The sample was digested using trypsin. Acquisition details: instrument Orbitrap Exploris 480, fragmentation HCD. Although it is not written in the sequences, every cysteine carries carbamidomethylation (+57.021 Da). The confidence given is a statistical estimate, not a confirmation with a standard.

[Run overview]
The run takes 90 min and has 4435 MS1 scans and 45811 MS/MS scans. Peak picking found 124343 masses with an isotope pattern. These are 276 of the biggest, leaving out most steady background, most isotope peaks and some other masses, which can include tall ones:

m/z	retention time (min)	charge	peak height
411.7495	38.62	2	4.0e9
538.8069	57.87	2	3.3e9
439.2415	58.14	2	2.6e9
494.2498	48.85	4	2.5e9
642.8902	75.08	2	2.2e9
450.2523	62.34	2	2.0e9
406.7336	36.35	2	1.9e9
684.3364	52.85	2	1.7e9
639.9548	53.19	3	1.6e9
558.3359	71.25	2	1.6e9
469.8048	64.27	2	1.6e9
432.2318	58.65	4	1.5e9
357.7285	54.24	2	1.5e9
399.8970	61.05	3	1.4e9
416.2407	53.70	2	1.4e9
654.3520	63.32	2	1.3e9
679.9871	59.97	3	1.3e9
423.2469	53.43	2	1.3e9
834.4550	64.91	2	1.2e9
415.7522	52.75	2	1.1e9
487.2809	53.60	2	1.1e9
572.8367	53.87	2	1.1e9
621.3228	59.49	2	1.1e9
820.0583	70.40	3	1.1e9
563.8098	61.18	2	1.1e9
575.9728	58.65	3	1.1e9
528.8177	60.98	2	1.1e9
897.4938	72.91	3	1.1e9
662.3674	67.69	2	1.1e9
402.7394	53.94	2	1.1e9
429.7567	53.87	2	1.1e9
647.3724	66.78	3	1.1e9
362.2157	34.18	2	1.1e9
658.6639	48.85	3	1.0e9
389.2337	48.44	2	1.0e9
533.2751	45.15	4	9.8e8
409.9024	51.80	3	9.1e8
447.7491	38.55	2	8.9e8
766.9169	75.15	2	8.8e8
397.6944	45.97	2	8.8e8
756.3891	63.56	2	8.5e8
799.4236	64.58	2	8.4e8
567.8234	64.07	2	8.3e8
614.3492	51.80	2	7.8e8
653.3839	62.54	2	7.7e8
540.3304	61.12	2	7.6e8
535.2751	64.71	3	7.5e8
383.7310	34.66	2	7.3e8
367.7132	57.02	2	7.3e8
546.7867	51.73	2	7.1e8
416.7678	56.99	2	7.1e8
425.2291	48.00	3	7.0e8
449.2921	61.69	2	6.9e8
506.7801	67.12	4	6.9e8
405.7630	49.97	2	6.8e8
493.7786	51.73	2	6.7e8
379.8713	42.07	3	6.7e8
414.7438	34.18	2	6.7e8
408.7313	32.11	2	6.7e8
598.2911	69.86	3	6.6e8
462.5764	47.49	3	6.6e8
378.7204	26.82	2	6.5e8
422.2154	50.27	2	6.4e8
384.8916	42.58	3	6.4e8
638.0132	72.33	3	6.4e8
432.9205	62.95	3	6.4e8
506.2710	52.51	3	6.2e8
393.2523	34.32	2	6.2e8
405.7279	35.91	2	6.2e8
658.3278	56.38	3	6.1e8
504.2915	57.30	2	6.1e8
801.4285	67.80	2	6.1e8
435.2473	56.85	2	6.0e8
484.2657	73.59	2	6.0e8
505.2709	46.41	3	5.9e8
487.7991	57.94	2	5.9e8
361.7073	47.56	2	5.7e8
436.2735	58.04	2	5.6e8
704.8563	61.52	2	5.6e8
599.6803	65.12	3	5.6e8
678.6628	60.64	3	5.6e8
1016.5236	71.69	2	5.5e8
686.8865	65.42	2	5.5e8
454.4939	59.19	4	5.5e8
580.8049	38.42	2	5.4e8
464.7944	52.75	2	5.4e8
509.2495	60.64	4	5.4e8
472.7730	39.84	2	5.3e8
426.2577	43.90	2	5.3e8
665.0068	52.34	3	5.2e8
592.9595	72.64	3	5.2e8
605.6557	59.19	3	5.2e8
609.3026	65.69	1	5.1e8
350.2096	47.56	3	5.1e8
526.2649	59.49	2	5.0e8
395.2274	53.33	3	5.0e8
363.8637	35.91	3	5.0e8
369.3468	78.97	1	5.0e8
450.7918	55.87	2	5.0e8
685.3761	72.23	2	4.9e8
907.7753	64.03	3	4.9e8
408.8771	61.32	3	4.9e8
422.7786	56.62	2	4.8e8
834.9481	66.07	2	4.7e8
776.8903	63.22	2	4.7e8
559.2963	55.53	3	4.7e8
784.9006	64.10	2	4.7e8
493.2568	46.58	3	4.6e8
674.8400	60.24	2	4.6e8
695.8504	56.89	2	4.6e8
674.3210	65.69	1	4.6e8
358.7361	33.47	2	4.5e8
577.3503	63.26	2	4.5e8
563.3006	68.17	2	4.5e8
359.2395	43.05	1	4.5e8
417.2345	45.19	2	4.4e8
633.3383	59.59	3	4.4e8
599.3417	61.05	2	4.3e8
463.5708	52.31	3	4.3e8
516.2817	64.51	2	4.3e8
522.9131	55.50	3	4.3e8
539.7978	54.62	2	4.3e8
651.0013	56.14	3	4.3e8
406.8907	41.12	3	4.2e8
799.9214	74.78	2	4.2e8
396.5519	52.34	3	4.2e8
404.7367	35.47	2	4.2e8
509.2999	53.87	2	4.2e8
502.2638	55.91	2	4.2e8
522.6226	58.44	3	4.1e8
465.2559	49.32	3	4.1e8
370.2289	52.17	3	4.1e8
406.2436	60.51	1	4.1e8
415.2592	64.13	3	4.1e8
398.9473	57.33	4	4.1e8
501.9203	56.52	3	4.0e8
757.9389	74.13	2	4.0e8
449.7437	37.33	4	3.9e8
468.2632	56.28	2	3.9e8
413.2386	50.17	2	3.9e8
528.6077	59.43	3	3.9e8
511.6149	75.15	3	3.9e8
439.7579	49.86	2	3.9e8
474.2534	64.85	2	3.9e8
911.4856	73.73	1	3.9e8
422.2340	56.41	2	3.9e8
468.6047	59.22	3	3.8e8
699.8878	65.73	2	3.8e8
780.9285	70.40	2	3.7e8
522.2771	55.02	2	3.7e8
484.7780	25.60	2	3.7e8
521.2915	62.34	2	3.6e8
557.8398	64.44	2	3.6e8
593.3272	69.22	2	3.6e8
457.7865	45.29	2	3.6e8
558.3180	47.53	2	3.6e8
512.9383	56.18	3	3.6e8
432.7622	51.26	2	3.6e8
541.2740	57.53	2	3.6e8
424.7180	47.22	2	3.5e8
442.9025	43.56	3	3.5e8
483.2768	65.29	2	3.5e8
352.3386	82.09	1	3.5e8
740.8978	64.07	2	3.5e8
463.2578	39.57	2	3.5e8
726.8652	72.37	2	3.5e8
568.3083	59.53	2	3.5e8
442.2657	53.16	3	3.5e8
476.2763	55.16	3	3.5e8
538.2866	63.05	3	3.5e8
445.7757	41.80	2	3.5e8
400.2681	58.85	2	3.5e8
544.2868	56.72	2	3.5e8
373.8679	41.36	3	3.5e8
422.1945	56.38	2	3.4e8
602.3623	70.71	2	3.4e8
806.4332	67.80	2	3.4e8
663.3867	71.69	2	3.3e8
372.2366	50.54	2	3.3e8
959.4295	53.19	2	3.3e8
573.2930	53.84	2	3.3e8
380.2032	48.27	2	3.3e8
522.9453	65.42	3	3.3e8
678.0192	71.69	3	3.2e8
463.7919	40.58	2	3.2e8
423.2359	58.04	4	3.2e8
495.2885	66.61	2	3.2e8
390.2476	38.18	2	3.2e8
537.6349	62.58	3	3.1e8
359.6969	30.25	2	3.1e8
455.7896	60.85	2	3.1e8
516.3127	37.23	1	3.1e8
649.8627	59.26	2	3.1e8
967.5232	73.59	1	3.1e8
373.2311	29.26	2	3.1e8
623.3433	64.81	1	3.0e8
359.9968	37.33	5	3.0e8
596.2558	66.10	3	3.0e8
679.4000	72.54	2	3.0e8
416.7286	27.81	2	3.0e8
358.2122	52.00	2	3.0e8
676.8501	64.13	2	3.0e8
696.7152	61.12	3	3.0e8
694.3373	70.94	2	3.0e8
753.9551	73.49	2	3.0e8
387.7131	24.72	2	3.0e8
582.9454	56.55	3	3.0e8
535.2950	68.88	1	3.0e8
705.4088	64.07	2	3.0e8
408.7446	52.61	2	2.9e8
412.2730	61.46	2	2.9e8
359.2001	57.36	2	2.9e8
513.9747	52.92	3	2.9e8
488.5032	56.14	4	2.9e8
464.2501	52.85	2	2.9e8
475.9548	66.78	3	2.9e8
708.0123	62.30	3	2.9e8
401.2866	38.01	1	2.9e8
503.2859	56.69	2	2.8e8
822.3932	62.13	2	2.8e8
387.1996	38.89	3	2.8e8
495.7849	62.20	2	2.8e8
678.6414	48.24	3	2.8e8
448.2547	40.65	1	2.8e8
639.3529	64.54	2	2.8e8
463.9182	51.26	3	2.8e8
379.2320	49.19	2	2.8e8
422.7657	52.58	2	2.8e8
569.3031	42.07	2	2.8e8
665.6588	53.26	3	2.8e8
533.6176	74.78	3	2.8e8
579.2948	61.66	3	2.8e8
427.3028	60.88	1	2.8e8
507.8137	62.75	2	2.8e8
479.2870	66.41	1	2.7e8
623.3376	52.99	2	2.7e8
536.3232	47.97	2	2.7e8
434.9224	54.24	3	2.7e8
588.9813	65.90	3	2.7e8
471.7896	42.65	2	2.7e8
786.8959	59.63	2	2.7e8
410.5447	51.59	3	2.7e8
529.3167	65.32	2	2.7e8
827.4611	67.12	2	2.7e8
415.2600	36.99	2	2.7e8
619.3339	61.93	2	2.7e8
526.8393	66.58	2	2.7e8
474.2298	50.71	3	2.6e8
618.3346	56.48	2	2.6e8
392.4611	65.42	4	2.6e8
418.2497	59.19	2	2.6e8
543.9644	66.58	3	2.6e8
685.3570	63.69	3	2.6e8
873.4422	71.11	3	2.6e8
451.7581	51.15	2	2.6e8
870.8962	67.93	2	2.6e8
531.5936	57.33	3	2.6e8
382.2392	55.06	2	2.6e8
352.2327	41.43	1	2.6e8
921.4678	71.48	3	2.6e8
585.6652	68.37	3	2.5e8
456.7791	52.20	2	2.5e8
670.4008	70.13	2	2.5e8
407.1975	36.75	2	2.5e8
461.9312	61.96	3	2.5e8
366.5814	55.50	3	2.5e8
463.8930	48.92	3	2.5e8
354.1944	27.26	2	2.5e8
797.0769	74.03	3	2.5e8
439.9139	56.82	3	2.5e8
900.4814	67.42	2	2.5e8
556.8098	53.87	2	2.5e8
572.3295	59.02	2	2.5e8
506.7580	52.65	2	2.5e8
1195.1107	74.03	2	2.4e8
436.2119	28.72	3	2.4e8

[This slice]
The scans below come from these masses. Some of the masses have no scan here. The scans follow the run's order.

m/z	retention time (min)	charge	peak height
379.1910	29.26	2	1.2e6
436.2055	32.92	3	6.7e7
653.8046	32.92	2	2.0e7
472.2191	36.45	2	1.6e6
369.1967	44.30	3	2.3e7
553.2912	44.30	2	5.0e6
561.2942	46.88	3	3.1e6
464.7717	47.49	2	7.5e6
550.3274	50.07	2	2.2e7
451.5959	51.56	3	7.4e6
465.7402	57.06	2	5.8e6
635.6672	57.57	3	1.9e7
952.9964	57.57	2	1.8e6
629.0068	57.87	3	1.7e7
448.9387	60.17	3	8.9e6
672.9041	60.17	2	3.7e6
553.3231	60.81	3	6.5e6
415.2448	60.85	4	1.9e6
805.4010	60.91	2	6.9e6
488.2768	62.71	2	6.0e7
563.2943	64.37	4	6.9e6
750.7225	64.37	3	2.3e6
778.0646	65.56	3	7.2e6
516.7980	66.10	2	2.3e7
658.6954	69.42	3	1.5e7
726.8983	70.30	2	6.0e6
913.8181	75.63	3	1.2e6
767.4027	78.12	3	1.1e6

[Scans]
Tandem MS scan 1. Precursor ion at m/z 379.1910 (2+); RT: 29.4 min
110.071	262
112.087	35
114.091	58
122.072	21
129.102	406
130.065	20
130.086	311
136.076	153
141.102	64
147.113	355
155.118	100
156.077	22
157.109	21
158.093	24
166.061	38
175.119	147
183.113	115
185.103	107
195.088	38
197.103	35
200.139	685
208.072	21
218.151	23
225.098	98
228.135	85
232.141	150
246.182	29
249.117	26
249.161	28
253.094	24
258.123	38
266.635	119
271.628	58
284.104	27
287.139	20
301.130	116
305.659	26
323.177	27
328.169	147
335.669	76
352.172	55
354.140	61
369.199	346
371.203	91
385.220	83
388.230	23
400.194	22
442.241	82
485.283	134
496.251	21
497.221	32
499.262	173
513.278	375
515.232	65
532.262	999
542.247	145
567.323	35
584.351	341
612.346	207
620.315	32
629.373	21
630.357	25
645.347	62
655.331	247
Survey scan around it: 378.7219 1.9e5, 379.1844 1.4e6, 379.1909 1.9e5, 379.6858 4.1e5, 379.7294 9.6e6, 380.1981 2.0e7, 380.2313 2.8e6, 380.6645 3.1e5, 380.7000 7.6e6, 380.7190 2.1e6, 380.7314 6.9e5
Match: no peptide assigned

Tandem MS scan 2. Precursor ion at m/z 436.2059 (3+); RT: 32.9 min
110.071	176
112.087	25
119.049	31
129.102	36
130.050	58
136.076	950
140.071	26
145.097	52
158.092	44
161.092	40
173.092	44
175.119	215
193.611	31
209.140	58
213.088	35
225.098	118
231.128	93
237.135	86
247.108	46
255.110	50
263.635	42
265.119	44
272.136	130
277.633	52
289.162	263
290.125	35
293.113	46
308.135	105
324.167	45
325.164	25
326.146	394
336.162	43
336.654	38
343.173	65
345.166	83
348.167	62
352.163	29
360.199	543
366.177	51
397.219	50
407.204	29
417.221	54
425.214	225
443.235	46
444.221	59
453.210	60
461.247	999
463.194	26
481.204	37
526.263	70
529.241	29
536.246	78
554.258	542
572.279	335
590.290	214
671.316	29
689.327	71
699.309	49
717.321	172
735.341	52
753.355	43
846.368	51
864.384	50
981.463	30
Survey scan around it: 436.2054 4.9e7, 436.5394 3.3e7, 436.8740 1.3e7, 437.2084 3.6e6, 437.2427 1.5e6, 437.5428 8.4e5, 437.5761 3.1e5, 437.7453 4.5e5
Match: TSHVEYETANR
Probability correct: 0.99
Lower-ranked matches: nothing close
Fragment assignments: {"110.071": "imm H", "112.087": "imm R-17", "136.076": "imm Y", "145.097": "internal TA-28", "158.092": "y1-17", "161.092": "a2", "173.092": "internal TA", "175.119": "y1", "209.140": "internal HV-28", "225.098": "internal SH", "231.128": "y4^2+", "237.135": "internal HV", "265.119": "internal EY-28", "272.136": "y2-17", "277.633": "b5^2+", "289.162": "y2", "293.113": "internal EY", "308.135": "b3-18", "324.167": "internal SHV", "326.146": "b3", "343.173": "y3-17", "348.167": "internal HVE-18", "360.199": "y3", "366.177": "internal HVE", "397.219": "a4", "407.204": "b4-18", "425.214": "b4", "443.235": "y4-18", "444.221": "y4-17", "453.210": "internal SHVE", "461.247": "y4", "526.263": "a5", "529.241": "internal HVEY", "536.246": "b5-18", "554.258": "b5", "572.279": "y5-18", "590.290": "y5", "689.327": "a6", "699.309": "b6-18", "717.321": "b6", "735.341": "y6-18", "753.355": "y6", "846.368": "b7", "864.384": "y7-18", "981.463": "y8"}

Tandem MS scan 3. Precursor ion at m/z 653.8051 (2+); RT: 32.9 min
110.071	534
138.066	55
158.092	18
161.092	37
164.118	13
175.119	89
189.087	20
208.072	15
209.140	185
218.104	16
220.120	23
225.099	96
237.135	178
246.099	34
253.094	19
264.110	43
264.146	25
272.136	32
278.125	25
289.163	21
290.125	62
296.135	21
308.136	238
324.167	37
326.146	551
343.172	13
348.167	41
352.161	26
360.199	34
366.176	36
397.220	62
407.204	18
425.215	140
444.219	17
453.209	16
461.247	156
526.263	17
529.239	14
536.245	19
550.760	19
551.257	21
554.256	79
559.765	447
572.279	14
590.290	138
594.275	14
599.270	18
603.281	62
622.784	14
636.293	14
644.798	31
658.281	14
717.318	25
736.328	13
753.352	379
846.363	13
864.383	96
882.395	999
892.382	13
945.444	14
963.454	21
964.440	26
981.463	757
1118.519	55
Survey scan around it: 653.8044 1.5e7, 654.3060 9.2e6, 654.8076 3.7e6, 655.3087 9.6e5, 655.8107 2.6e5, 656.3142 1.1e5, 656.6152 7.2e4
Same neutral mass as scan 2, at another charge and at about the same time. Shared peaks include scan 2's b7, y1, y2, y3, y4, y5, y6 and y8.
Match: TSHVEYETANR
Probability correct: 0.99
Lower-ranked matches: nothing close
Fragment assignments: {"110.071": "imm H", "158.092": "y1-17", "161.092": "a2", "175.119": "y1", "189.087": "b2", "209.140": "internal HV-28", "225.099": "internal SH", "237.135": "internal HV", "272.136": "y2-17", "289.163": "y2", "308.136": "b3-18", "324.167": "internal SHV", "326.146": "b3", "343.172": "y3-17", "348.167": "internal HVE-18", "360.199": "y3", "366.176": "internal HVE", "397.220": "a4", "407.204": "b4-18", "425.215": "b4", "444.219": "y4-17", "453.209": "internal SHVE", "461.247": "y4", "526.263": "a5", "529.239": "internal HVEY", "536.245": "b5-18", "550.760": "y9-18^2+", "551.257": "y9-17^2+", "554.256": "b5", "559.765": "y9^2+", "572.279": "y5-18", "590.290": "y5", "594.275": "y10-18^2+", "603.281": "y10^2+", "644.798": "p-18^2+", "717.318": "b6", "736.328": "y6-17", "753.352": "y6", "846.363": "b7", "864.383": "y7-18", "882.395": "y7", "963.454": "y8-18", "964.440": "y8-17", "981.463": "y8", "1118.519": "y9"}

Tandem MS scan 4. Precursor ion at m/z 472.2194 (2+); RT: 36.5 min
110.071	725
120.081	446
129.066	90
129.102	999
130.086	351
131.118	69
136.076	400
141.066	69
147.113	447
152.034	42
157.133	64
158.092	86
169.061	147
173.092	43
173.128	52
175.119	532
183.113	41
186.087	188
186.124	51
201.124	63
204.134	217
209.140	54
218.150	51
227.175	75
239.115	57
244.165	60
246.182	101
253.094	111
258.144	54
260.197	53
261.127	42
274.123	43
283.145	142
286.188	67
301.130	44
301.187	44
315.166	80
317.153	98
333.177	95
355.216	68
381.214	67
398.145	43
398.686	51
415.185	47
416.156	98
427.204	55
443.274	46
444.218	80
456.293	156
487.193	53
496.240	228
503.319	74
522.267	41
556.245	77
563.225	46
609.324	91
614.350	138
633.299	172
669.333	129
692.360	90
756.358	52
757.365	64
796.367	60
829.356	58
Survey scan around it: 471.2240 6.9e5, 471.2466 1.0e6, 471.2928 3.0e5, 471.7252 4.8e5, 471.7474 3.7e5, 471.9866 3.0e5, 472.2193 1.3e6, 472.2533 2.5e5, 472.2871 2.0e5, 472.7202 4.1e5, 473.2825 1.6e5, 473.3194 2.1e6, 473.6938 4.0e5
Match: FYHDYAK
Probability correct: 0.99
Lower-ranked matches: nothing close
Fragment assignments: {"110.071": "imm H", "120.081": "imm F", "129.102": "y1-18", "130.086": "y1-17", "136.076": "imm Y", "147.113": "y1", "201.124": "y2-17", "218.150": "y2", "283.145": "a2", "317.153": "y5^2+", "381.214": "y3", "398.686": "y6^2+", "416.156": "internal YHD", "487.193": "internal HDYA", "496.240": "y4", "563.225": "b4", "633.299": "y5", "796.367": "y6"}

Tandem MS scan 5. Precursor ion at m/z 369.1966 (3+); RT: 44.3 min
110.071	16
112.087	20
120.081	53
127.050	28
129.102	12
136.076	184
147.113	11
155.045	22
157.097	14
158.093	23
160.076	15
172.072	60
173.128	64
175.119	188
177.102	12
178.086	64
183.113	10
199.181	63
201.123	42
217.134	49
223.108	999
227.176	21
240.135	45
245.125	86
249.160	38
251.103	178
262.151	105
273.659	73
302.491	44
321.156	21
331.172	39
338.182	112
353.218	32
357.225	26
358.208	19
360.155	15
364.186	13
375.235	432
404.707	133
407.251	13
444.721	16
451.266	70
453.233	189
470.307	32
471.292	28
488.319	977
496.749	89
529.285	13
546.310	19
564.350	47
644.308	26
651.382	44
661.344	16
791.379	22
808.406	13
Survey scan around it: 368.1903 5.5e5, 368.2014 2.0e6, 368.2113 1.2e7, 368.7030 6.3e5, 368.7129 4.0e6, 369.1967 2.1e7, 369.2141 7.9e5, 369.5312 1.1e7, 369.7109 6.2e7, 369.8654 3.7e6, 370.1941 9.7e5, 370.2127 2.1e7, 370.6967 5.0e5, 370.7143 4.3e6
Match: ISPFDASGRR
Probability correct: 0.99
Lower-ranked matches: nothing close
Fragment assignments: {"112.087": "imm R-17", "120.081": "imm F", "158.093": "y1-17", "173.128": "a2", "175.119": "y1", "183.113": "b2-18", "201.123": "b2", "273.659": "y5^2+", "302.491": "y8^3+", "331.172": "y6^2+", "360.155": "internal PFD", "404.707": "y7^2+", "444.721": "y8-17^2+", "453.233": "y8^2+", "496.749": "y9^2+", "529.285": "y5-17", "546.310": "y5", "644.308": "y6-17", "661.344": "y6", "791.379": "y7-17", "808.406": "y7"}

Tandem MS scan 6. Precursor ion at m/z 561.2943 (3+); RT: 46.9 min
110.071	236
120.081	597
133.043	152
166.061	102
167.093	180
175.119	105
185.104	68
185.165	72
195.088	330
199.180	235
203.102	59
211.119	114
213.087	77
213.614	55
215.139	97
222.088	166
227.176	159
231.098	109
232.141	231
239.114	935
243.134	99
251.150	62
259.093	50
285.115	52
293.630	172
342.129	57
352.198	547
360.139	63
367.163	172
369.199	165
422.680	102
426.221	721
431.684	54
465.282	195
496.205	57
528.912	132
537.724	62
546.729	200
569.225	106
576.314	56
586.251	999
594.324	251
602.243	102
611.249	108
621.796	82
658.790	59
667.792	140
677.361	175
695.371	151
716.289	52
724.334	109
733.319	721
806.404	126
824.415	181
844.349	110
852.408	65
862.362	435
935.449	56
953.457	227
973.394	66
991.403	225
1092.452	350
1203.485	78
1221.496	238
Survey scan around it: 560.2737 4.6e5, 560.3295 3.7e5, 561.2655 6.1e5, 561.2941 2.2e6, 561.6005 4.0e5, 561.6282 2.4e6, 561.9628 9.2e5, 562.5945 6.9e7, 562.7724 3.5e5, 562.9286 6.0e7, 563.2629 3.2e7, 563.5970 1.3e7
Match: VINIWGADHHGHVAR
Probability correct: 0.60
Lower-ranked matches: none of these - 0.40
Fragment assignments: {"110.071": "imm H", "175.119": "y1", "185.165": "a2", "621.796": "y11^2+", "852.408": "b8-17"}

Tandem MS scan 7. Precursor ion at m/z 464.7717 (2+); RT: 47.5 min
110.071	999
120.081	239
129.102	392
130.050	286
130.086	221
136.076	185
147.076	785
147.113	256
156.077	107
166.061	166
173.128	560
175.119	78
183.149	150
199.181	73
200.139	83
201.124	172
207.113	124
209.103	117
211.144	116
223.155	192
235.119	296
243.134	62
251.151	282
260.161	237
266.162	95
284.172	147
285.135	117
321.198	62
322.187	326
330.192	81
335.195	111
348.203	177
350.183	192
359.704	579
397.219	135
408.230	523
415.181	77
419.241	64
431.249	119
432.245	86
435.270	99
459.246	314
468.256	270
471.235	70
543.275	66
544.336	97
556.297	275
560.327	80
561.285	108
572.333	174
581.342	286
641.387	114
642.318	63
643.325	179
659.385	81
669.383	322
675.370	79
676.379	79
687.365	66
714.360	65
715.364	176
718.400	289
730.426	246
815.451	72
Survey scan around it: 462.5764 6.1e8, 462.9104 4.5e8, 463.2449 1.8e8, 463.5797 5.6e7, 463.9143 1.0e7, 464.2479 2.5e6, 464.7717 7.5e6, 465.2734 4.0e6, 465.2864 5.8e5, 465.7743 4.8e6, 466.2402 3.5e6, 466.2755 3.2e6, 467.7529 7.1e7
Match: LPHIAHIQ
Probability correct: 0.99
Lower-ranked matches: nothing close
Fragment assignments: {"110.071": "imm H", "130.050": "y1-17", "147.076": "y1", "183.149": "a2", "209.103": "internal AH", "211.144": "b2", "223.155": "internal HI-28", "235.119": "internal PH", "243.134": "y2-17", "251.151": "internal HI", "260.161": "y2", "322.187": "internal HIA", "330.192": "b3-18", "335.195": "b6^2+", "348.203": "b3", "359.704": "y6^2+", "397.219": "y3", "408.230": "y7^2+", "419.241": "internal PHIA", "435.270": "internal IAHI", "459.246": "internal HIAH", "468.256": "y4", "556.297": "internal PHIAH", "581.342": "y5", "641.387": "a6", "669.383": "b6", "718.400": "y6", "815.451": "y7"}

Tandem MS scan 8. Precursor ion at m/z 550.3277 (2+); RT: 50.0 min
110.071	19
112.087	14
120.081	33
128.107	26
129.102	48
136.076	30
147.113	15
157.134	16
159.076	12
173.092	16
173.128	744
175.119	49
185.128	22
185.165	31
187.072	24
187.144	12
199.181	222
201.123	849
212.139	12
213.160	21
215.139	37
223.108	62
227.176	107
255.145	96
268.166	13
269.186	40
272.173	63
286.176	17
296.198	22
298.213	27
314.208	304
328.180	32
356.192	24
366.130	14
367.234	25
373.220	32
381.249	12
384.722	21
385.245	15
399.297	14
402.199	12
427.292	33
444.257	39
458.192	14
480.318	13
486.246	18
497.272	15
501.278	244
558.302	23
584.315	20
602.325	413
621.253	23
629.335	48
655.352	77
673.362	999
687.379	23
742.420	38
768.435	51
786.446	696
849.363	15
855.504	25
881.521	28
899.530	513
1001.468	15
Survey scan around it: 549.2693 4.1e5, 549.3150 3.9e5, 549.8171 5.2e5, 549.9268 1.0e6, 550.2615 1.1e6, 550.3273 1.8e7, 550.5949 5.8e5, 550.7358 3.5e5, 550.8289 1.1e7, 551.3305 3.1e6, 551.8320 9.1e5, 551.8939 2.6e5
Match: TVIIATGATPR
Probability correct: 0.99
Lower-ranked matches: nothing close
Fragment assignments: {"112.087": "imm R-17", "157.134": "internal IA-28", "159.076": "internal TG", "173.092": "internal AT", "173.128": "a2", "175.119": "y1", "185.128": "internal IA", "185.165": "internal VI-28", "199.181": "internal II-28", "201.123": "b2", "213.160": "internal VI", "227.176": "internal II", "255.145": "y2-17", "268.166": "internal IAT-18", "272.173": "y2", "286.176": "internal IAT", "296.198": "b3-18", "298.213": "internal IIA", "314.208": "b3", "328.180": "y7-18^2+", "356.192": "y3-17", "373.220": "y3", "384.722": "y8-18^2+", "399.297": "a4", "427.292": "b4", "444.257": "y4", "480.318": "b5-18", "501.278": "y5", "584.315": "y6-18", "602.325": "y6", "655.352": "y7-18", "673.362": "y7", "768.435": "y8-18", "786.446": "y8", "881.521": "y9-18", "899.530": "y9"}

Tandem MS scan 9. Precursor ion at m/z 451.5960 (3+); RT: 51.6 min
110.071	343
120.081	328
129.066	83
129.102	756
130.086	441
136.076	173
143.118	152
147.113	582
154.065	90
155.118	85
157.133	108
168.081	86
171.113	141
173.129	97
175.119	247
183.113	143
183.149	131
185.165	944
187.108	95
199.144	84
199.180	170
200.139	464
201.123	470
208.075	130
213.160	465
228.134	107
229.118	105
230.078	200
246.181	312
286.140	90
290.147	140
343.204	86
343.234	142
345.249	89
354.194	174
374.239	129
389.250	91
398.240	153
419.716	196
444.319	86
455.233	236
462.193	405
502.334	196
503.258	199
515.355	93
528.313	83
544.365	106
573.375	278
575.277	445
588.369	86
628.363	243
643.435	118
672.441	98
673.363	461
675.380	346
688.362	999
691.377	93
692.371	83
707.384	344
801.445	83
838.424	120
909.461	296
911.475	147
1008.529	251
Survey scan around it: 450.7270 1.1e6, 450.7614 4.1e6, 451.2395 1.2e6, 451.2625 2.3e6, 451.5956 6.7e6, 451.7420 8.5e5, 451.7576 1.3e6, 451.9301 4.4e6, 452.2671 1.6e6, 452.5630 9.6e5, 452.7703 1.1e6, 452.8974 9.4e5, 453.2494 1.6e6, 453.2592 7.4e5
Match: PLRPENMAVVVK
Probability correct: 0.99
Lower-ranked matches: nothing close
Fragment assignments: {"129.102": "y1-18", "130.086": "y1-17", "147.113": "y1", "173.129": "y3^2+", "175.119": "b3-18^2+", "183.149": "a2", "246.181": "y2", "345.249": "y3", "354.194": "b6^2+", "419.716": "b7^2+", "444.319": "y4", "455.233": "b8^2+", "515.355": "y5", "628.363": "y11^2+", "707.384": "b6", "838.424": "b7", "909.461": "b8", "1008.529": "b9"}

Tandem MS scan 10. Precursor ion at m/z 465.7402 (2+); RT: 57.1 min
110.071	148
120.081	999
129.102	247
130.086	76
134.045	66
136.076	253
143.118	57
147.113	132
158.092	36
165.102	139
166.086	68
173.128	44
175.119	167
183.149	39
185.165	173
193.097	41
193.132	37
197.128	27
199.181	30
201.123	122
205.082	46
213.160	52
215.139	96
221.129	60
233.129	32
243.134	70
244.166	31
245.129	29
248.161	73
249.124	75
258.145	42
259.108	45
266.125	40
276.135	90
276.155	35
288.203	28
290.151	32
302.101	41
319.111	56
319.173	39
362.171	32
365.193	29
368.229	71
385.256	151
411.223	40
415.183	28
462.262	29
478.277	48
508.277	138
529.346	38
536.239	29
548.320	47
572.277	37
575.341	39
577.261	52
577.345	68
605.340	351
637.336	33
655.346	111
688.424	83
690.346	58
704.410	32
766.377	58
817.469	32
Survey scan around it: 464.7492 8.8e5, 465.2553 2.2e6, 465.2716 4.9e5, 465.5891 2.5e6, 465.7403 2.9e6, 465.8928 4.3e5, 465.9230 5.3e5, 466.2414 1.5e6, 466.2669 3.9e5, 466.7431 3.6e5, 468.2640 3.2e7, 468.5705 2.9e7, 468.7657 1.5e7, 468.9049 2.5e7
Match: FQFPYTK
Probability correct: 0.98
Lower-ranked matches: nothing close
Fragment assignments: {"120.081": "imm F", "129.102": "y1-18", "130.086": "y1-17", "136.076": "imm Y", "147.113": "y1", "248.161": "y2", "259.108": "b2-17", "276.135": "b2", "319.173": "y5-18^2+", "362.171": "internal PYT", "411.223": "y3", "508.277": "y4", "637.336": "y5-18", "655.346": "y5", "766.377": "y6-17"}
Looks chimeric with: FKDADLVGYPLR (3+, m/z 465.25): y1 175.119, y2 288.203, y3 385.256, y4 548.320, b5 577.261, y5 605.340, b6 690.346, y6 704.410

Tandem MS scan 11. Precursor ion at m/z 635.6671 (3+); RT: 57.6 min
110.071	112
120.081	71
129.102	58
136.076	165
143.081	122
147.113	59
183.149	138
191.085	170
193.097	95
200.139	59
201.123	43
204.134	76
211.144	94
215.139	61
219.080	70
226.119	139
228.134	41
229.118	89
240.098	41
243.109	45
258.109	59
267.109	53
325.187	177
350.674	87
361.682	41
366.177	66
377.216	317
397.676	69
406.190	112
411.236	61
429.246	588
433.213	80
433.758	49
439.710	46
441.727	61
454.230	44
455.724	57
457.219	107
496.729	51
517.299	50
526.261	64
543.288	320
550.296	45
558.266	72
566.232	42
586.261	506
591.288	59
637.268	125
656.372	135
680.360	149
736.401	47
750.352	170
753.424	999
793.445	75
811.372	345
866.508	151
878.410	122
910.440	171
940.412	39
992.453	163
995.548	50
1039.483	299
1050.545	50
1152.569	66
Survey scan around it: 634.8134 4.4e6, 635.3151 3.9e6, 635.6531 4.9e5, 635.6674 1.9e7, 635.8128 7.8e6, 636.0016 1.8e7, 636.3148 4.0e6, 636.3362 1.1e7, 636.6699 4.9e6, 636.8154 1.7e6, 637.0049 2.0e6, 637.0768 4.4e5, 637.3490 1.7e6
Match: GYVHEPQVELPLNPQGK
Probability correct: 0.99
Lower-ranked matches: nothing close
Fragment assignments: {"110.071": "imm H", "129.102": "y1-18", "136.076": "imm Y", "147.113": "y1", "183.149": "internal LP-28", "193.097": "a2", "200.139": "internal QV-28", "201.123": "internal VE-28", "204.134": "y2", "211.144": "internal LP", "226.119": "internal PQ", "228.134": "internal QV", "229.118": "internal VE", "267.109": "internal HE", "325.187": "internal PQV", "366.177": "internal VHE", "377.216": "y7^2+", "397.676": "b7-17^2+", "406.190": "b7^2+", "411.236": "y4-18", "429.246": "y4", "433.758": "y8^2+", "454.230": "internal EPQV", "455.724": "b8^2+", "457.219": "b4", "526.261": "y5-17", "543.288": "y5", "550.296": "internal PLNPQ", "558.266": "a5", "586.261": "b5", "656.372": "y6", "736.401": "y7-17", "753.424": "y7", "811.372": "b7", "866.508": "y8", "910.440": "b8", "995.548": "y9", "1039.483": "b9", "1152.569": "b10"}

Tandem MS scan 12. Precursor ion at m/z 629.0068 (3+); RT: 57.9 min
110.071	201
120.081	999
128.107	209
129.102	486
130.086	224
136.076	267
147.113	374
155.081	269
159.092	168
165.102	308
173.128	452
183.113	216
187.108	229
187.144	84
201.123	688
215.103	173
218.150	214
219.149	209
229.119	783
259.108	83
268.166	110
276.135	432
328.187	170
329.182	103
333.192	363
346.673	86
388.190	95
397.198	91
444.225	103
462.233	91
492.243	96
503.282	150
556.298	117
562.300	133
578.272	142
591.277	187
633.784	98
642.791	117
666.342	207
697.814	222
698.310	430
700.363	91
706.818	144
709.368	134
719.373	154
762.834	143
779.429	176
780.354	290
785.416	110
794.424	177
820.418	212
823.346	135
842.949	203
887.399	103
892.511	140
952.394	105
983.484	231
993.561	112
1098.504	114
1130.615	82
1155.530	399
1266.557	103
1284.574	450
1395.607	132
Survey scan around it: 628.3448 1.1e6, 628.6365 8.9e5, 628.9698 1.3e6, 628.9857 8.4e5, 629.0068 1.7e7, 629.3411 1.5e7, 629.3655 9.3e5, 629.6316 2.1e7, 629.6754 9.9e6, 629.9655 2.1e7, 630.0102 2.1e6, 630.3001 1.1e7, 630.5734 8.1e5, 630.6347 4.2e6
Match: VTPGIASEHTLLYGVEAK
Probability correct: 0.99
Lower-ranked matches: nothing close
Fragment assignments: {"110.071": "imm H", "129.102": "y1-18", "130.086": "y1-17", "136.076": "imm Y", "147.113": "y1", "173.128": "a2", "183.113": "b2-18", "201.123": "b2", "218.150": "y2", "268.166": "internal PGI", "329.182": "y3-18", "503.282": "y5", "562.300": "y16^3+", "666.342": "y6", "700.363": "y13-18^2+", "709.368": "y13^2+", "779.429": "y7", "785.416": "y15-18^2+", "794.424": "y15^2+", "842.949": "y16^2+", "892.511": "y8", "993.561": "y9", "1130.615": "y10"}
Looks chimeric with: IDVFQEGDYTKEEWK (3+, m/z 629.63): b2 229.119, b3 328.187, y2 333.192, y3 462.233, y4 591.277, y5 719.373, y6 820.418, y7 983.484, y8 1098.504, y9 1155.530, y10 1284.574

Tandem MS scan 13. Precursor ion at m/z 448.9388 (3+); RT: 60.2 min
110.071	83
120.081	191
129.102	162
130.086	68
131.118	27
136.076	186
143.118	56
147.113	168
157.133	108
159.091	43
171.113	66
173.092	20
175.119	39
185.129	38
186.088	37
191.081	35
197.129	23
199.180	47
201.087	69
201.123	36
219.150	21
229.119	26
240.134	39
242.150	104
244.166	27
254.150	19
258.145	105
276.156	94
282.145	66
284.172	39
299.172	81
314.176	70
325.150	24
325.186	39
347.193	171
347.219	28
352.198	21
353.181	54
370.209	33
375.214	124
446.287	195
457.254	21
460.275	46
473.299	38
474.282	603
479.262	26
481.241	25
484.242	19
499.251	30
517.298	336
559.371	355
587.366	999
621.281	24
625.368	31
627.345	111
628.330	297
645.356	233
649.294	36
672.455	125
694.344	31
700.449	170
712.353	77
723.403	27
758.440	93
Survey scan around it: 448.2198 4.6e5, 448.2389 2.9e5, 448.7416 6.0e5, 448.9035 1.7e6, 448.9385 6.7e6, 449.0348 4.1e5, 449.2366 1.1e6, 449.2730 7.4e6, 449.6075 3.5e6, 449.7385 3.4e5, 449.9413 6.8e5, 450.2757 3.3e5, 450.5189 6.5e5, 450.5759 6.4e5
Match: RFAVLIQGLAEK
Probability correct: 0.99
Lower-ranked matches: nothing close
Fragment assignments: {"120.081": "imm F", "129.102": "y1-18", "130.086": "y1-17", "143.118": "internal AV-28", "147.113": "y1", "157.133": "internal LA-28", "171.113": "internal AV", "173.092": "internal AE-28", "185.129": "internal LA", "186.088": "internal QG", "201.087": "internal AE", "242.150": "internal IQ", "258.145": "y2-18", "276.156": "y2", "299.172": "internal IQG", "314.176": "y6-18^2+", "347.193": "y3", "347.219": "a3", "370.209": "internal QGLA", "375.214": "b3", "446.287": "a4", "457.254": "b4-17", "460.275": "y4", "474.282": "b4", "517.298": "y5", "559.371": "a5", "587.366": "b5", "627.345": "y6-18", "628.330": "y6-17", "645.356": "y6", "672.455": "a6", "700.449": "b6", "758.440": "y7"}

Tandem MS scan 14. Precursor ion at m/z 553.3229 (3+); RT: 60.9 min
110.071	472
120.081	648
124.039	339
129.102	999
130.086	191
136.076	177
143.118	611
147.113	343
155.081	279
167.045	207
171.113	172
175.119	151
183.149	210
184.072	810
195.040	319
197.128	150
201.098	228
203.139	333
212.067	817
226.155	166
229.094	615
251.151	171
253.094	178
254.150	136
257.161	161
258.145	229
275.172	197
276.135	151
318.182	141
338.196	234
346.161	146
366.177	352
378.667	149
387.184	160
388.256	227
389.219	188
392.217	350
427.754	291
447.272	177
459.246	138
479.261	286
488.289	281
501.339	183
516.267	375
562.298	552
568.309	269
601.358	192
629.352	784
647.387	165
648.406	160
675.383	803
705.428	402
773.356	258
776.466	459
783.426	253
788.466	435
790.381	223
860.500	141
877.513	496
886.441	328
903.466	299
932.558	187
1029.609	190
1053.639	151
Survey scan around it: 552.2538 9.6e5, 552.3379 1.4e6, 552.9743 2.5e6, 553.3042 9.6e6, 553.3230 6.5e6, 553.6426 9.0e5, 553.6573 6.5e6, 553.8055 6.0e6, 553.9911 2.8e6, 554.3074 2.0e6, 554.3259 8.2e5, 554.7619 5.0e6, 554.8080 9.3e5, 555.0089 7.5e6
Match: GIAHHLPGVAGFLLQK
Probability correct: 0.99
Lower-ranked matches: nothing close
Fragment assignments: {"110.071": "imm H", "120.081": "imm F", "129.102": "y1-18", "130.086": "y1-17", "143.118": "a2", "147.113": "y1", "171.113": "b2", "254.150": "internal PGV", "257.161": "y2-18", "258.145": "y2-17", "275.172": "y2", "276.135": "internal AGF", "318.182": "internal GFL", "346.161": "internal AHH", "388.256": "y3", "389.219": "internal AGFL", "392.217": "b8^2+", "459.246": "internal IAHH", "501.339": "y4", "516.267": "b5", "601.358": "a6", "629.352": "b6", "648.406": "y5", "705.428": "y6", "776.466": "y7", "783.426": "b8", "932.558": "y9", "1029.609": "y10"}

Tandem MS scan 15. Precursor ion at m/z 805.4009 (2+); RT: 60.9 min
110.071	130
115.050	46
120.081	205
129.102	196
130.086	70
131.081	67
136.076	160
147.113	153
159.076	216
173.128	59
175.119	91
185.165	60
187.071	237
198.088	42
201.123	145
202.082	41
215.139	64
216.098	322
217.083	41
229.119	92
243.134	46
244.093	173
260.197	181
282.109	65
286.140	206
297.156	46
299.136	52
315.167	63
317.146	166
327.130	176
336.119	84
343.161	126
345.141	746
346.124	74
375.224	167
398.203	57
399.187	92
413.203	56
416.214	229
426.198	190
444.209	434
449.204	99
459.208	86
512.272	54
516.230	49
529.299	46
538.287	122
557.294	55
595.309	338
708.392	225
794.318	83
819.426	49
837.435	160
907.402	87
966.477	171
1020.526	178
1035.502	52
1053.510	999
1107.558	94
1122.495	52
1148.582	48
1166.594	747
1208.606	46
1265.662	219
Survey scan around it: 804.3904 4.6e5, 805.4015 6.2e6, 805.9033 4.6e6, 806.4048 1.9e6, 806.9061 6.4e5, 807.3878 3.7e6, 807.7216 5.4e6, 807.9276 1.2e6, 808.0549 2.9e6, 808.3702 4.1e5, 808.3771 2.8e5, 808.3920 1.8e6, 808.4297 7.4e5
Match: TGGEVISEELGYDLK
Probability correct: 0.99
Lower-ranked matches: nothing close
Fragment assignments: {"115.050": "internal GG", "129.102": "y1-18", "130.086": "y1-17", "131.081": "a2", "136.076": "imm Y", "147.113": "y1", "159.076": "b2", "173.128": "internal IS-28", "187.071": "internal GE", "198.088": "b3-18", "201.123": "internal IS", "215.139": "internal EL-28", "216.098": "b3", "217.083": "internal SE", "229.119": "internal EV", "243.134": "internal EL", "244.093": "internal GGE", "260.197": "y2", "286.140": "internal GEV", "317.146": "a4", "327.130": "b4-18", "336.119": "internal GYD", "343.161": "internal GGEV", "345.141": "b4", "346.124": "internal SEE", "375.224": "y3", "416.214": "a5", "426.198": "b5-18", "444.209": "b5", "449.204": "internal LGYD", "459.208": "internal ISEE", "529.299": "a6", "538.287": "y4", "557.294": "b6", "595.309": "y5", "708.392": "y6", "819.426": "y7-18", "837.435": "y7", "966.477": "y8", "1035.502": "y9-18", "1053.510": "y9", "1148.582": "y10-18", "1166.594": "y10", "1265.662": "y11"}

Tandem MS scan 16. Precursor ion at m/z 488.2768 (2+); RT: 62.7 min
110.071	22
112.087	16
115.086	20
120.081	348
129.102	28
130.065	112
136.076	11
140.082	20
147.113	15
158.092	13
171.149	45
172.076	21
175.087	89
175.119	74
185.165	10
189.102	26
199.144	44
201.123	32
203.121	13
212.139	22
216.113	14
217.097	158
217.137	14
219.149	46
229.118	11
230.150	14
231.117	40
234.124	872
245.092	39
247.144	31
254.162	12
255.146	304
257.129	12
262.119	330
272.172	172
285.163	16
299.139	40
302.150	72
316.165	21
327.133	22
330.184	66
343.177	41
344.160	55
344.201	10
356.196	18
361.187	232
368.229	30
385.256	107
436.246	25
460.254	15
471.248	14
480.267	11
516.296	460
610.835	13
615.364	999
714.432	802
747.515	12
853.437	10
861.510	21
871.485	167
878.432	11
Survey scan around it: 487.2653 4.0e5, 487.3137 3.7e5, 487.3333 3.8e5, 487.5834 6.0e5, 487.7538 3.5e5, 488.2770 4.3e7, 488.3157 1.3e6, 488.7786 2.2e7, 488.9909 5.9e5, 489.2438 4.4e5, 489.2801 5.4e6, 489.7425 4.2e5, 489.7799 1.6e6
Match: NFVVMIPR
Probability correct: 0.99
Lower-ranked matches: nothing close
Fragment assignments: {"112.087": "imm R-17", "120.081": "imm F", "158.092": "y1-17", "171.149": "internal VV-28", "175.119": "y1", "199.144": "internal VV", "203.121": "internal VM-28", "219.149": "internal FV-28", "231.117": "internal VM", "234.124": "a2", "245.092": "b2-17", "247.144": "internal FV", "254.162": "y2-18", "255.146": "y2-17", "262.119": "b2", "272.172": "y2", "330.184": "internal VVM", "343.177": "b3-18", "344.160": "b3-17", "344.201": "internal VMI", "361.187": "b3", "368.229": "y3-17", "385.256": "y3", "460.254": "b4", "516.296": "y4", "615.364": "y5", "714.432": "y6"}

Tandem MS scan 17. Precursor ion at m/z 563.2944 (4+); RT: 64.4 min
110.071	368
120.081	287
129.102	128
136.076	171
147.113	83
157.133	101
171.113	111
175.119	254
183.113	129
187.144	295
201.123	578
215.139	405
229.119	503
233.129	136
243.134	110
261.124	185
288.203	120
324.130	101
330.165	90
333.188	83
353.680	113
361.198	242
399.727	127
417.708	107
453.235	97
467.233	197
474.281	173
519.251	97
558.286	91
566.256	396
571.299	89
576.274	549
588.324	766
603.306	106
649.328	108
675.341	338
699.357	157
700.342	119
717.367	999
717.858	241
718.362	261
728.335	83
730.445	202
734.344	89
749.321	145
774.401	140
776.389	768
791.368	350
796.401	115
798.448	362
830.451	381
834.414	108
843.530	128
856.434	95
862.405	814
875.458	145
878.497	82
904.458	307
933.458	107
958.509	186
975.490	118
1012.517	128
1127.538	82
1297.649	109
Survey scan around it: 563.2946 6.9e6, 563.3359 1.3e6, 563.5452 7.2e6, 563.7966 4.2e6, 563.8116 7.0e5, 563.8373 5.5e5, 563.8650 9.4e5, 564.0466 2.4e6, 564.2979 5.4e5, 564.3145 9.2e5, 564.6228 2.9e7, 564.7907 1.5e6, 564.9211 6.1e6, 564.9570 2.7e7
Match: IDLTPYLHGIDHVTVGGETGR
Probability correct: 0.99
Lower-ranked matches: nothing close
Fragment assignments: {"110.071": "imm H", "136.076": "imm Y", "175.119": "y1", "201.123": "a2", "229.119": "b2", "330.165": "internal DLT", "333.188": "y3", "519.251": "y5", "576.274": "y6", "603.306": "y17^3+", "649.328": "y13^2+", "675.341": "y7", "717.858": "y14^2+", "718.362": "y14^2+ iso1", "774.401": "y15^2+", "776.389": "y8", "875.458": "y9", "904.458": "y17^2+", "1012.517": "y10", "1127.538": "y11", "1297.649": "y13"}

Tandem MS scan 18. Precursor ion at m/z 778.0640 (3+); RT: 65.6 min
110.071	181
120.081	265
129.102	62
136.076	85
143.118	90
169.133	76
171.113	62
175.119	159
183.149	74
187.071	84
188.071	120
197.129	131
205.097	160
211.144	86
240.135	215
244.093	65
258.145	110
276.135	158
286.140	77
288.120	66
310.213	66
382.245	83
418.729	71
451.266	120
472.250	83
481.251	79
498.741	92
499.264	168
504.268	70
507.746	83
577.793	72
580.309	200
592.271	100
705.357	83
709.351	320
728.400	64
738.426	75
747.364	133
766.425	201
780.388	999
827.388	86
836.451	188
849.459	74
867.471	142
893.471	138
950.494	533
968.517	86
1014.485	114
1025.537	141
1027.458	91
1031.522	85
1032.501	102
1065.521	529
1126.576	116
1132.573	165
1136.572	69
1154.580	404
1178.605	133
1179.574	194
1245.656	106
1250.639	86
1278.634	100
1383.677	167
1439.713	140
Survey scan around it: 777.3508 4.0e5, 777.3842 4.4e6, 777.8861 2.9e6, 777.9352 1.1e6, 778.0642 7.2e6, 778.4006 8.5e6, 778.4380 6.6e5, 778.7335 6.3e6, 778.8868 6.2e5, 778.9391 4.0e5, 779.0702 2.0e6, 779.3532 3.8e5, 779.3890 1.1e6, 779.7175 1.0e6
Match: ENVRPGITTGELDGIAEEYIR
Probability correct: 0.99
Lower-ranked matches: nothing close
Fragment assignments: {"136.076": "imm Y", "143.118": "internal GI-28", "171.113": "internal GI", "175.119": "y1", "187.071": "internal GE", "244.093": "b2", "286.140": "internal LDG", "288.120": "internal TGE", "451.266": "y3", "481.251": "b4-18", "499.264": "b4", "504.268": "b10-18^2+", "577.793": "b11^2+", "580.309": "y4", "709.351": "y5", "738.426": "a7", "766.425": "b7", "780.388": "y6", "849.459": "b8-18", "867.471": "b8", "893.471": "y7", "950.494": "y8", "968.517": "b9", "1014.485": "b19-17^2+", "1025.537": "b10", "1065.521": "y9", "1136.572": "b11-18", "1154.580": "b11", "1178.605": "y10", "1250.639": "b12-17", "1439.713": "b14"}

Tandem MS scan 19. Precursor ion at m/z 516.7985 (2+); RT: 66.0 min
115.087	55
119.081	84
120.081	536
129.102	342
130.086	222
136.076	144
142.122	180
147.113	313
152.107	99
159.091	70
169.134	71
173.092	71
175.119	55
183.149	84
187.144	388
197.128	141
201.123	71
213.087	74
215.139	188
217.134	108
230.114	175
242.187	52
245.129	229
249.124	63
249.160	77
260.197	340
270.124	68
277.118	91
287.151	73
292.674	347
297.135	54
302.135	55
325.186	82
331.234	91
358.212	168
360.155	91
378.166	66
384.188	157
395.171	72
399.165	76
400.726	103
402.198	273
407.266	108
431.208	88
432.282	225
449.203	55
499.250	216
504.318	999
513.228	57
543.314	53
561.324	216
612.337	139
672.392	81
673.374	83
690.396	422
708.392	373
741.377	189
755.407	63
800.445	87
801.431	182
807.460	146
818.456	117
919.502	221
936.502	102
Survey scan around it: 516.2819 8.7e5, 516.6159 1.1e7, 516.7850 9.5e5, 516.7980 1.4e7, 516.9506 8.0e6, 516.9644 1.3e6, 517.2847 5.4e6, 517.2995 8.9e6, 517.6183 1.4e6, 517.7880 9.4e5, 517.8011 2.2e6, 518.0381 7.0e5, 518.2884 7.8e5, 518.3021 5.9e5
Match: LTQWPFLK
Probability correct: 0.99
Lower-ranked matches: nothing close
Fragment assignments: {"120.081": "imm F", "129.102": "y1-18", "130.086": "y1-17", "147.113": "y1", "159.091": "imm W", "187.144": "a2", "197.128": "b2-18", "215.139": "b2", "217.134": "internal PF-28", "230.114": "internal TQ", "242.187": "y2-18", "245.129": "internal PF", "260.197": "y2", "325.186": "b3-18", "358.212": "internal PFL", "407.266": "y3", "431.208": "internal WPF", "504.318": "y4", "673.374": "y5-17", "690.396": "y5", "801.431": "y6-17", "818.456": "y6", "919.502": "y7"}
Looks chimeric with: TGKDPIEVFETALK (3+, m/z 516.62): y3 331.234, b4 402.198, y4 432.282, b5 499.250, y5 561.324, b6 612.337, y6 708.392, b7 741.377, y7 807.460, y8 936.502

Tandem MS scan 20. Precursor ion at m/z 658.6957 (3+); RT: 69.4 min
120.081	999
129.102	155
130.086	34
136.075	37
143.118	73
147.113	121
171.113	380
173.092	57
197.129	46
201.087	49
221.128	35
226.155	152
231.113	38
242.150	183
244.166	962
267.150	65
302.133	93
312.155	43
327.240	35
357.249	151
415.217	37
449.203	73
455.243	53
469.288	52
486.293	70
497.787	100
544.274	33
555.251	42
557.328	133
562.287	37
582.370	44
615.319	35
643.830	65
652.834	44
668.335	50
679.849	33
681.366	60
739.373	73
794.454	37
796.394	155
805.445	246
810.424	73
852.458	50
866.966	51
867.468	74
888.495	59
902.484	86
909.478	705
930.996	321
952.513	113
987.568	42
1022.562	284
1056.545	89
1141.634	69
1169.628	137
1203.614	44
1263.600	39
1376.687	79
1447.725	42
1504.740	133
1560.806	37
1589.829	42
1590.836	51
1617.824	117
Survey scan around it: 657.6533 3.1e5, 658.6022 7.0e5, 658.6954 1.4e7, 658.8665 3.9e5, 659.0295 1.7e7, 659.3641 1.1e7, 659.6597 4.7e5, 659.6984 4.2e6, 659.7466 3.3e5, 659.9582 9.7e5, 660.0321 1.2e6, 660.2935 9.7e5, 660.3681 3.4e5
Match: IGALARPDDIFFTAELPK
Probability correct: 0.99
Lower-ranked matches: nothing close
Fragment assignments: {"120.081": "imm F", "129.102": "y1-18", "130.086": "y1-17", "143.118": "a2", "147.113": "y1", "171.113": "b2", "173.092": "internal TA", "201.087": "internal AE", "226.155": "y2-18", "242.150": "b3", "244.166": "y2", "302.133": "internal TAE", "357.249": "y3", "415.217": "internal TAEL", "449.203": "internal FTAE", "455.243": "b9^2+", "486.293": "y4", "557.328": "y5", "582.370": "b6", "794.454": "b8", "805.445": "y7", "810.424": "y14^2+", "866.966": "y15^2+", "867.468": "y15^2+ iso1", "902.484": "y16^2+", "909.478": "b9", "930.996": "y17^2+", "952.513": "y8", "1022.562": "b10", "1141.634": "a11", "1169.628": "b11", "1589.829": "a15", "1590.836": "a15 iso1", "1617.824": "b15"}

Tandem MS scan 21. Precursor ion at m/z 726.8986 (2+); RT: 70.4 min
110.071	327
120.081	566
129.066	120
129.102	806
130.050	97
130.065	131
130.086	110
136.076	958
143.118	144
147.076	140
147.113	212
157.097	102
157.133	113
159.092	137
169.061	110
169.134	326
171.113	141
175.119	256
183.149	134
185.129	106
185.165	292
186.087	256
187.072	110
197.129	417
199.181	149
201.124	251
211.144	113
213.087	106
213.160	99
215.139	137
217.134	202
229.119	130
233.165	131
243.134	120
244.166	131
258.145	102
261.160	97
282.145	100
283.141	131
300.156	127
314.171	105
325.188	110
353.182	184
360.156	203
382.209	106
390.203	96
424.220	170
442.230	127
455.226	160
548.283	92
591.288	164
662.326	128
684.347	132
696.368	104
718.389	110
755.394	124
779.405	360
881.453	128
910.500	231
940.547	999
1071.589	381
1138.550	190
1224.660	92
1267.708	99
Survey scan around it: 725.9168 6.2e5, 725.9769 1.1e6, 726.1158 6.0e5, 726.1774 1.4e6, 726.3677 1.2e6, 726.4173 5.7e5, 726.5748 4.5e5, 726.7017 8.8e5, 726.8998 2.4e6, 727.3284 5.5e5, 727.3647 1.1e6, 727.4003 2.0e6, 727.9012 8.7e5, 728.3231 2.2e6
Match: ANPVMPLIAIEER
Probability correct: 0.35
Lower-ranked matches: ANPVMPLLAIEER - 0.35; none of these - 0.30
The I/L forms fit the peaks equally well.
Fragment assignments for the leading candidate: {"169.061": "b2-17", "175.119": "y1", "186.087": "b2", "283.141": "b3", "382.209": "b4", "718.389": "p-17^2+", "940.547": "y8", "1071.589": "y9", "1267.708": "y11"}

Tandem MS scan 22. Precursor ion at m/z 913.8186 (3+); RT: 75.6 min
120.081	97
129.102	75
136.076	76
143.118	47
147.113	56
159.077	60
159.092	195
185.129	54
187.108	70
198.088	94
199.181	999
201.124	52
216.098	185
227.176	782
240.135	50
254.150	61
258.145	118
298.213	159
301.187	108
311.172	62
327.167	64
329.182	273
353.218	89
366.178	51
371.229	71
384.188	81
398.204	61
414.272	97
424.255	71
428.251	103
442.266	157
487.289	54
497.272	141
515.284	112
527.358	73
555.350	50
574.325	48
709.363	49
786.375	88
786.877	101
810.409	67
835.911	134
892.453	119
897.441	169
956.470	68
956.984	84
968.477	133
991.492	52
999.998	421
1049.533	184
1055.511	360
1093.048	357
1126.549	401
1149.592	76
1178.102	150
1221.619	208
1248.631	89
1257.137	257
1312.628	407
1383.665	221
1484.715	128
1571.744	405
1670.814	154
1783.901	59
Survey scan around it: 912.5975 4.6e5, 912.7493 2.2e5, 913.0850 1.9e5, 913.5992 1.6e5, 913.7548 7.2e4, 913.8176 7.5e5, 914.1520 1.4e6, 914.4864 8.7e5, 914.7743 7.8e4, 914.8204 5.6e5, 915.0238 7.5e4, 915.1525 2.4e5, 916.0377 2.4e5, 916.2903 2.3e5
Match: LLASGLSVSQLVSTAWASASTFRGSDK
Probability correct: 0.99
Lower-ranked matches: nothing close
Fragment assignments: {"120.081": "imm F", "129.102": "y1-18", "147.113": "y1", "159.077": "internal AS", "159.092": "imm W", "185.129": "internal LA", "187.108": "internal SV", "198.088": "internal SQ-18", "199.181": "a2", "201.124": "internal LS", "216.098": "internal SQ", "227.176": "b2", "240.135": "internal SGL-18", "258.145": "internal SGL", "298.213": "b3", "311.172": "internal SQL-18", "329.182": "internal SQL", "414.272": "a5", "424.255": "b5-18", "428.251": "internal VSQL", "442.266": "b5", "527.358": "a6", "555.350": "b6", "709.363": "y6", "786.375": "y15^2+", "786.877": "y15^2+ iso1", "810.409": "y7", "835.911": "y16^2+", "892.453": "y17^2+", "897.441": "y8", "968.477": "y9", "991.492": "y19-17^2+", "999.998": "y19^2+", "1049.533": "y20^2+", "1055.511": "y10", "1093.048": "y21^2+", "1126.549": "y11", "1149.592": "y22^2+", "1178.102": "y23^2+", "1221.619": "y24^2+", "1248.631": "y25-17^2+", "1257.137": "y25^2+", "1312.628": "y12", "1383.665": "y13", "1484.715": "y14", "1571.744": "y15", "1670.814": "y16", "1783.901": "y17"}

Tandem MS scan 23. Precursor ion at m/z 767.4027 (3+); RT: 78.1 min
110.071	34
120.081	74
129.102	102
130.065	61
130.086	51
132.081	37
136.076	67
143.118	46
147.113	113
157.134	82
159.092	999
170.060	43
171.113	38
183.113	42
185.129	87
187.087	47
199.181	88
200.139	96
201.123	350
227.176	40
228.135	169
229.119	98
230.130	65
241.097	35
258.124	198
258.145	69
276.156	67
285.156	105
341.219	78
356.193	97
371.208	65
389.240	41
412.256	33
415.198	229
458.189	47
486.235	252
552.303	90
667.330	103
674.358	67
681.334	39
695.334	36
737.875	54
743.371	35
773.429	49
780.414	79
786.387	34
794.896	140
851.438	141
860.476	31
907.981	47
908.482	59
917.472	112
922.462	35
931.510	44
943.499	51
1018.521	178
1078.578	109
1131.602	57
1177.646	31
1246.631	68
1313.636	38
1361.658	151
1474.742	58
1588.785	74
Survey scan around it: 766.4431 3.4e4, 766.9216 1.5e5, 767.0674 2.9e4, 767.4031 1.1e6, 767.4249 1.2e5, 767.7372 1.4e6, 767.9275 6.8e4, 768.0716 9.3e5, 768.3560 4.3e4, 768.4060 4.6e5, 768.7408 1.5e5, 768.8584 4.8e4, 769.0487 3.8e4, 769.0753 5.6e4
Match: DLWAIINLDDITHIDYLEK
Probability correct: 0.99
Lower-ranked matches: nothing close
Fragment assignments: {"110.071": "imm H", "129.102": "y1-18", "130.086": "y1-17", "136.076": "imm Y", "147.113": "y1", "157.134": "internal AI-28", "159.092": "imm W", "185.129": "internal AI", "199.181": "internal II-28", "200.139": "internal IN-28", "201.123": "a2", "227.176": "internal II", "228.135": "internal IN", "229.119": "b2", "230.130": "internal WA-28", "258.124": "internal WA", "258.145": "y2-18", "276.156": "y2", "341.219": "internal IIN", "371.208": "internal LWA", "389.240": "y3", "412.256": "internal AIIN", "415.198": "b3", "458.189": "internal NLDD", "486.235": "b4", "552.303": "y4", "667.330": "y5", "681.334": "y11^2+", "737.875": "y12^2+", "780.414": "y6", "786.387": "y13-17^2+", "794.896": "y13^2+", "851.438": "y14^2+", "907.981": "y15^2+", "908.482": "y15^2+ iso1", "917.472": "y7", "943.499": "y16^2+", "1018.521": "y8", "1131.602": "y9", "1246.631": "y10", "1361.658": "y11", "1474.742": "y12", "1588.785": "y13"}
Looks chimeric with: AVNAVFASIEEALAK (2+, m/z 766.92): b2 171.113, b3 285.156, b4 356.193, y8 860.476, y9 931.510, y10 1078.578, y11 1177.646

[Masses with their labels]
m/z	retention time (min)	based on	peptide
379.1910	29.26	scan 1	unassigned
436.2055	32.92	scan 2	TSHVEYETANR
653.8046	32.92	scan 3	TSHVEYETANR
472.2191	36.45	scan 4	FYHDYAK
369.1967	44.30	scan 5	ISPFDASGRR
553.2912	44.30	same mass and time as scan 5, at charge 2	ISPFDASGRR
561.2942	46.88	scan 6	VINIWGADHHGHVAR (uncertain)
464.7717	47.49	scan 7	LPHIAHIQ
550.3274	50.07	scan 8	TVIIATGATPR
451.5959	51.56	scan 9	PLRPENMAVVVK
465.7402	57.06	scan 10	FQFPYTK
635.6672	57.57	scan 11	GYVHEPQVELPLNPQGK
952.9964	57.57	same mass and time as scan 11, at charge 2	GYVHEPQVELPLNPQGK
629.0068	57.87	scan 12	VTPGIASEHTLLYGVEAK
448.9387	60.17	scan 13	RFAVLIQGLAEK
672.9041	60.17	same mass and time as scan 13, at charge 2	RFAVLIQGLAEK
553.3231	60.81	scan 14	GIAHHLPGVAGFLLQK
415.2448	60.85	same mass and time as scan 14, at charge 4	GIAHHLPGVAGFLLQK
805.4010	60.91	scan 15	TGGEVISEELGYDLK
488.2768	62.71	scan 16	NFVVMIPR
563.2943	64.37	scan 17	IDLTPYLHGIDHVTVGGETGR
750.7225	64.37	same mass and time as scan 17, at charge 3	IDLTPYLHGIDHVTVGGETGR
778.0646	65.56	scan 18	ENVRPGITTGELDGIAEEYIR
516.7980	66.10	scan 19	LTQWPFLK
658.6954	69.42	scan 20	IGALARPDDIFFTAELPK
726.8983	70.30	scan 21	ANPVMPLIAIEER (only a guess)
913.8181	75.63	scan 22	LLASGLSVSQLVSTAWASASTFRGSDK
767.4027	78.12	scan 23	DLWAIINLDDITHIDYLEK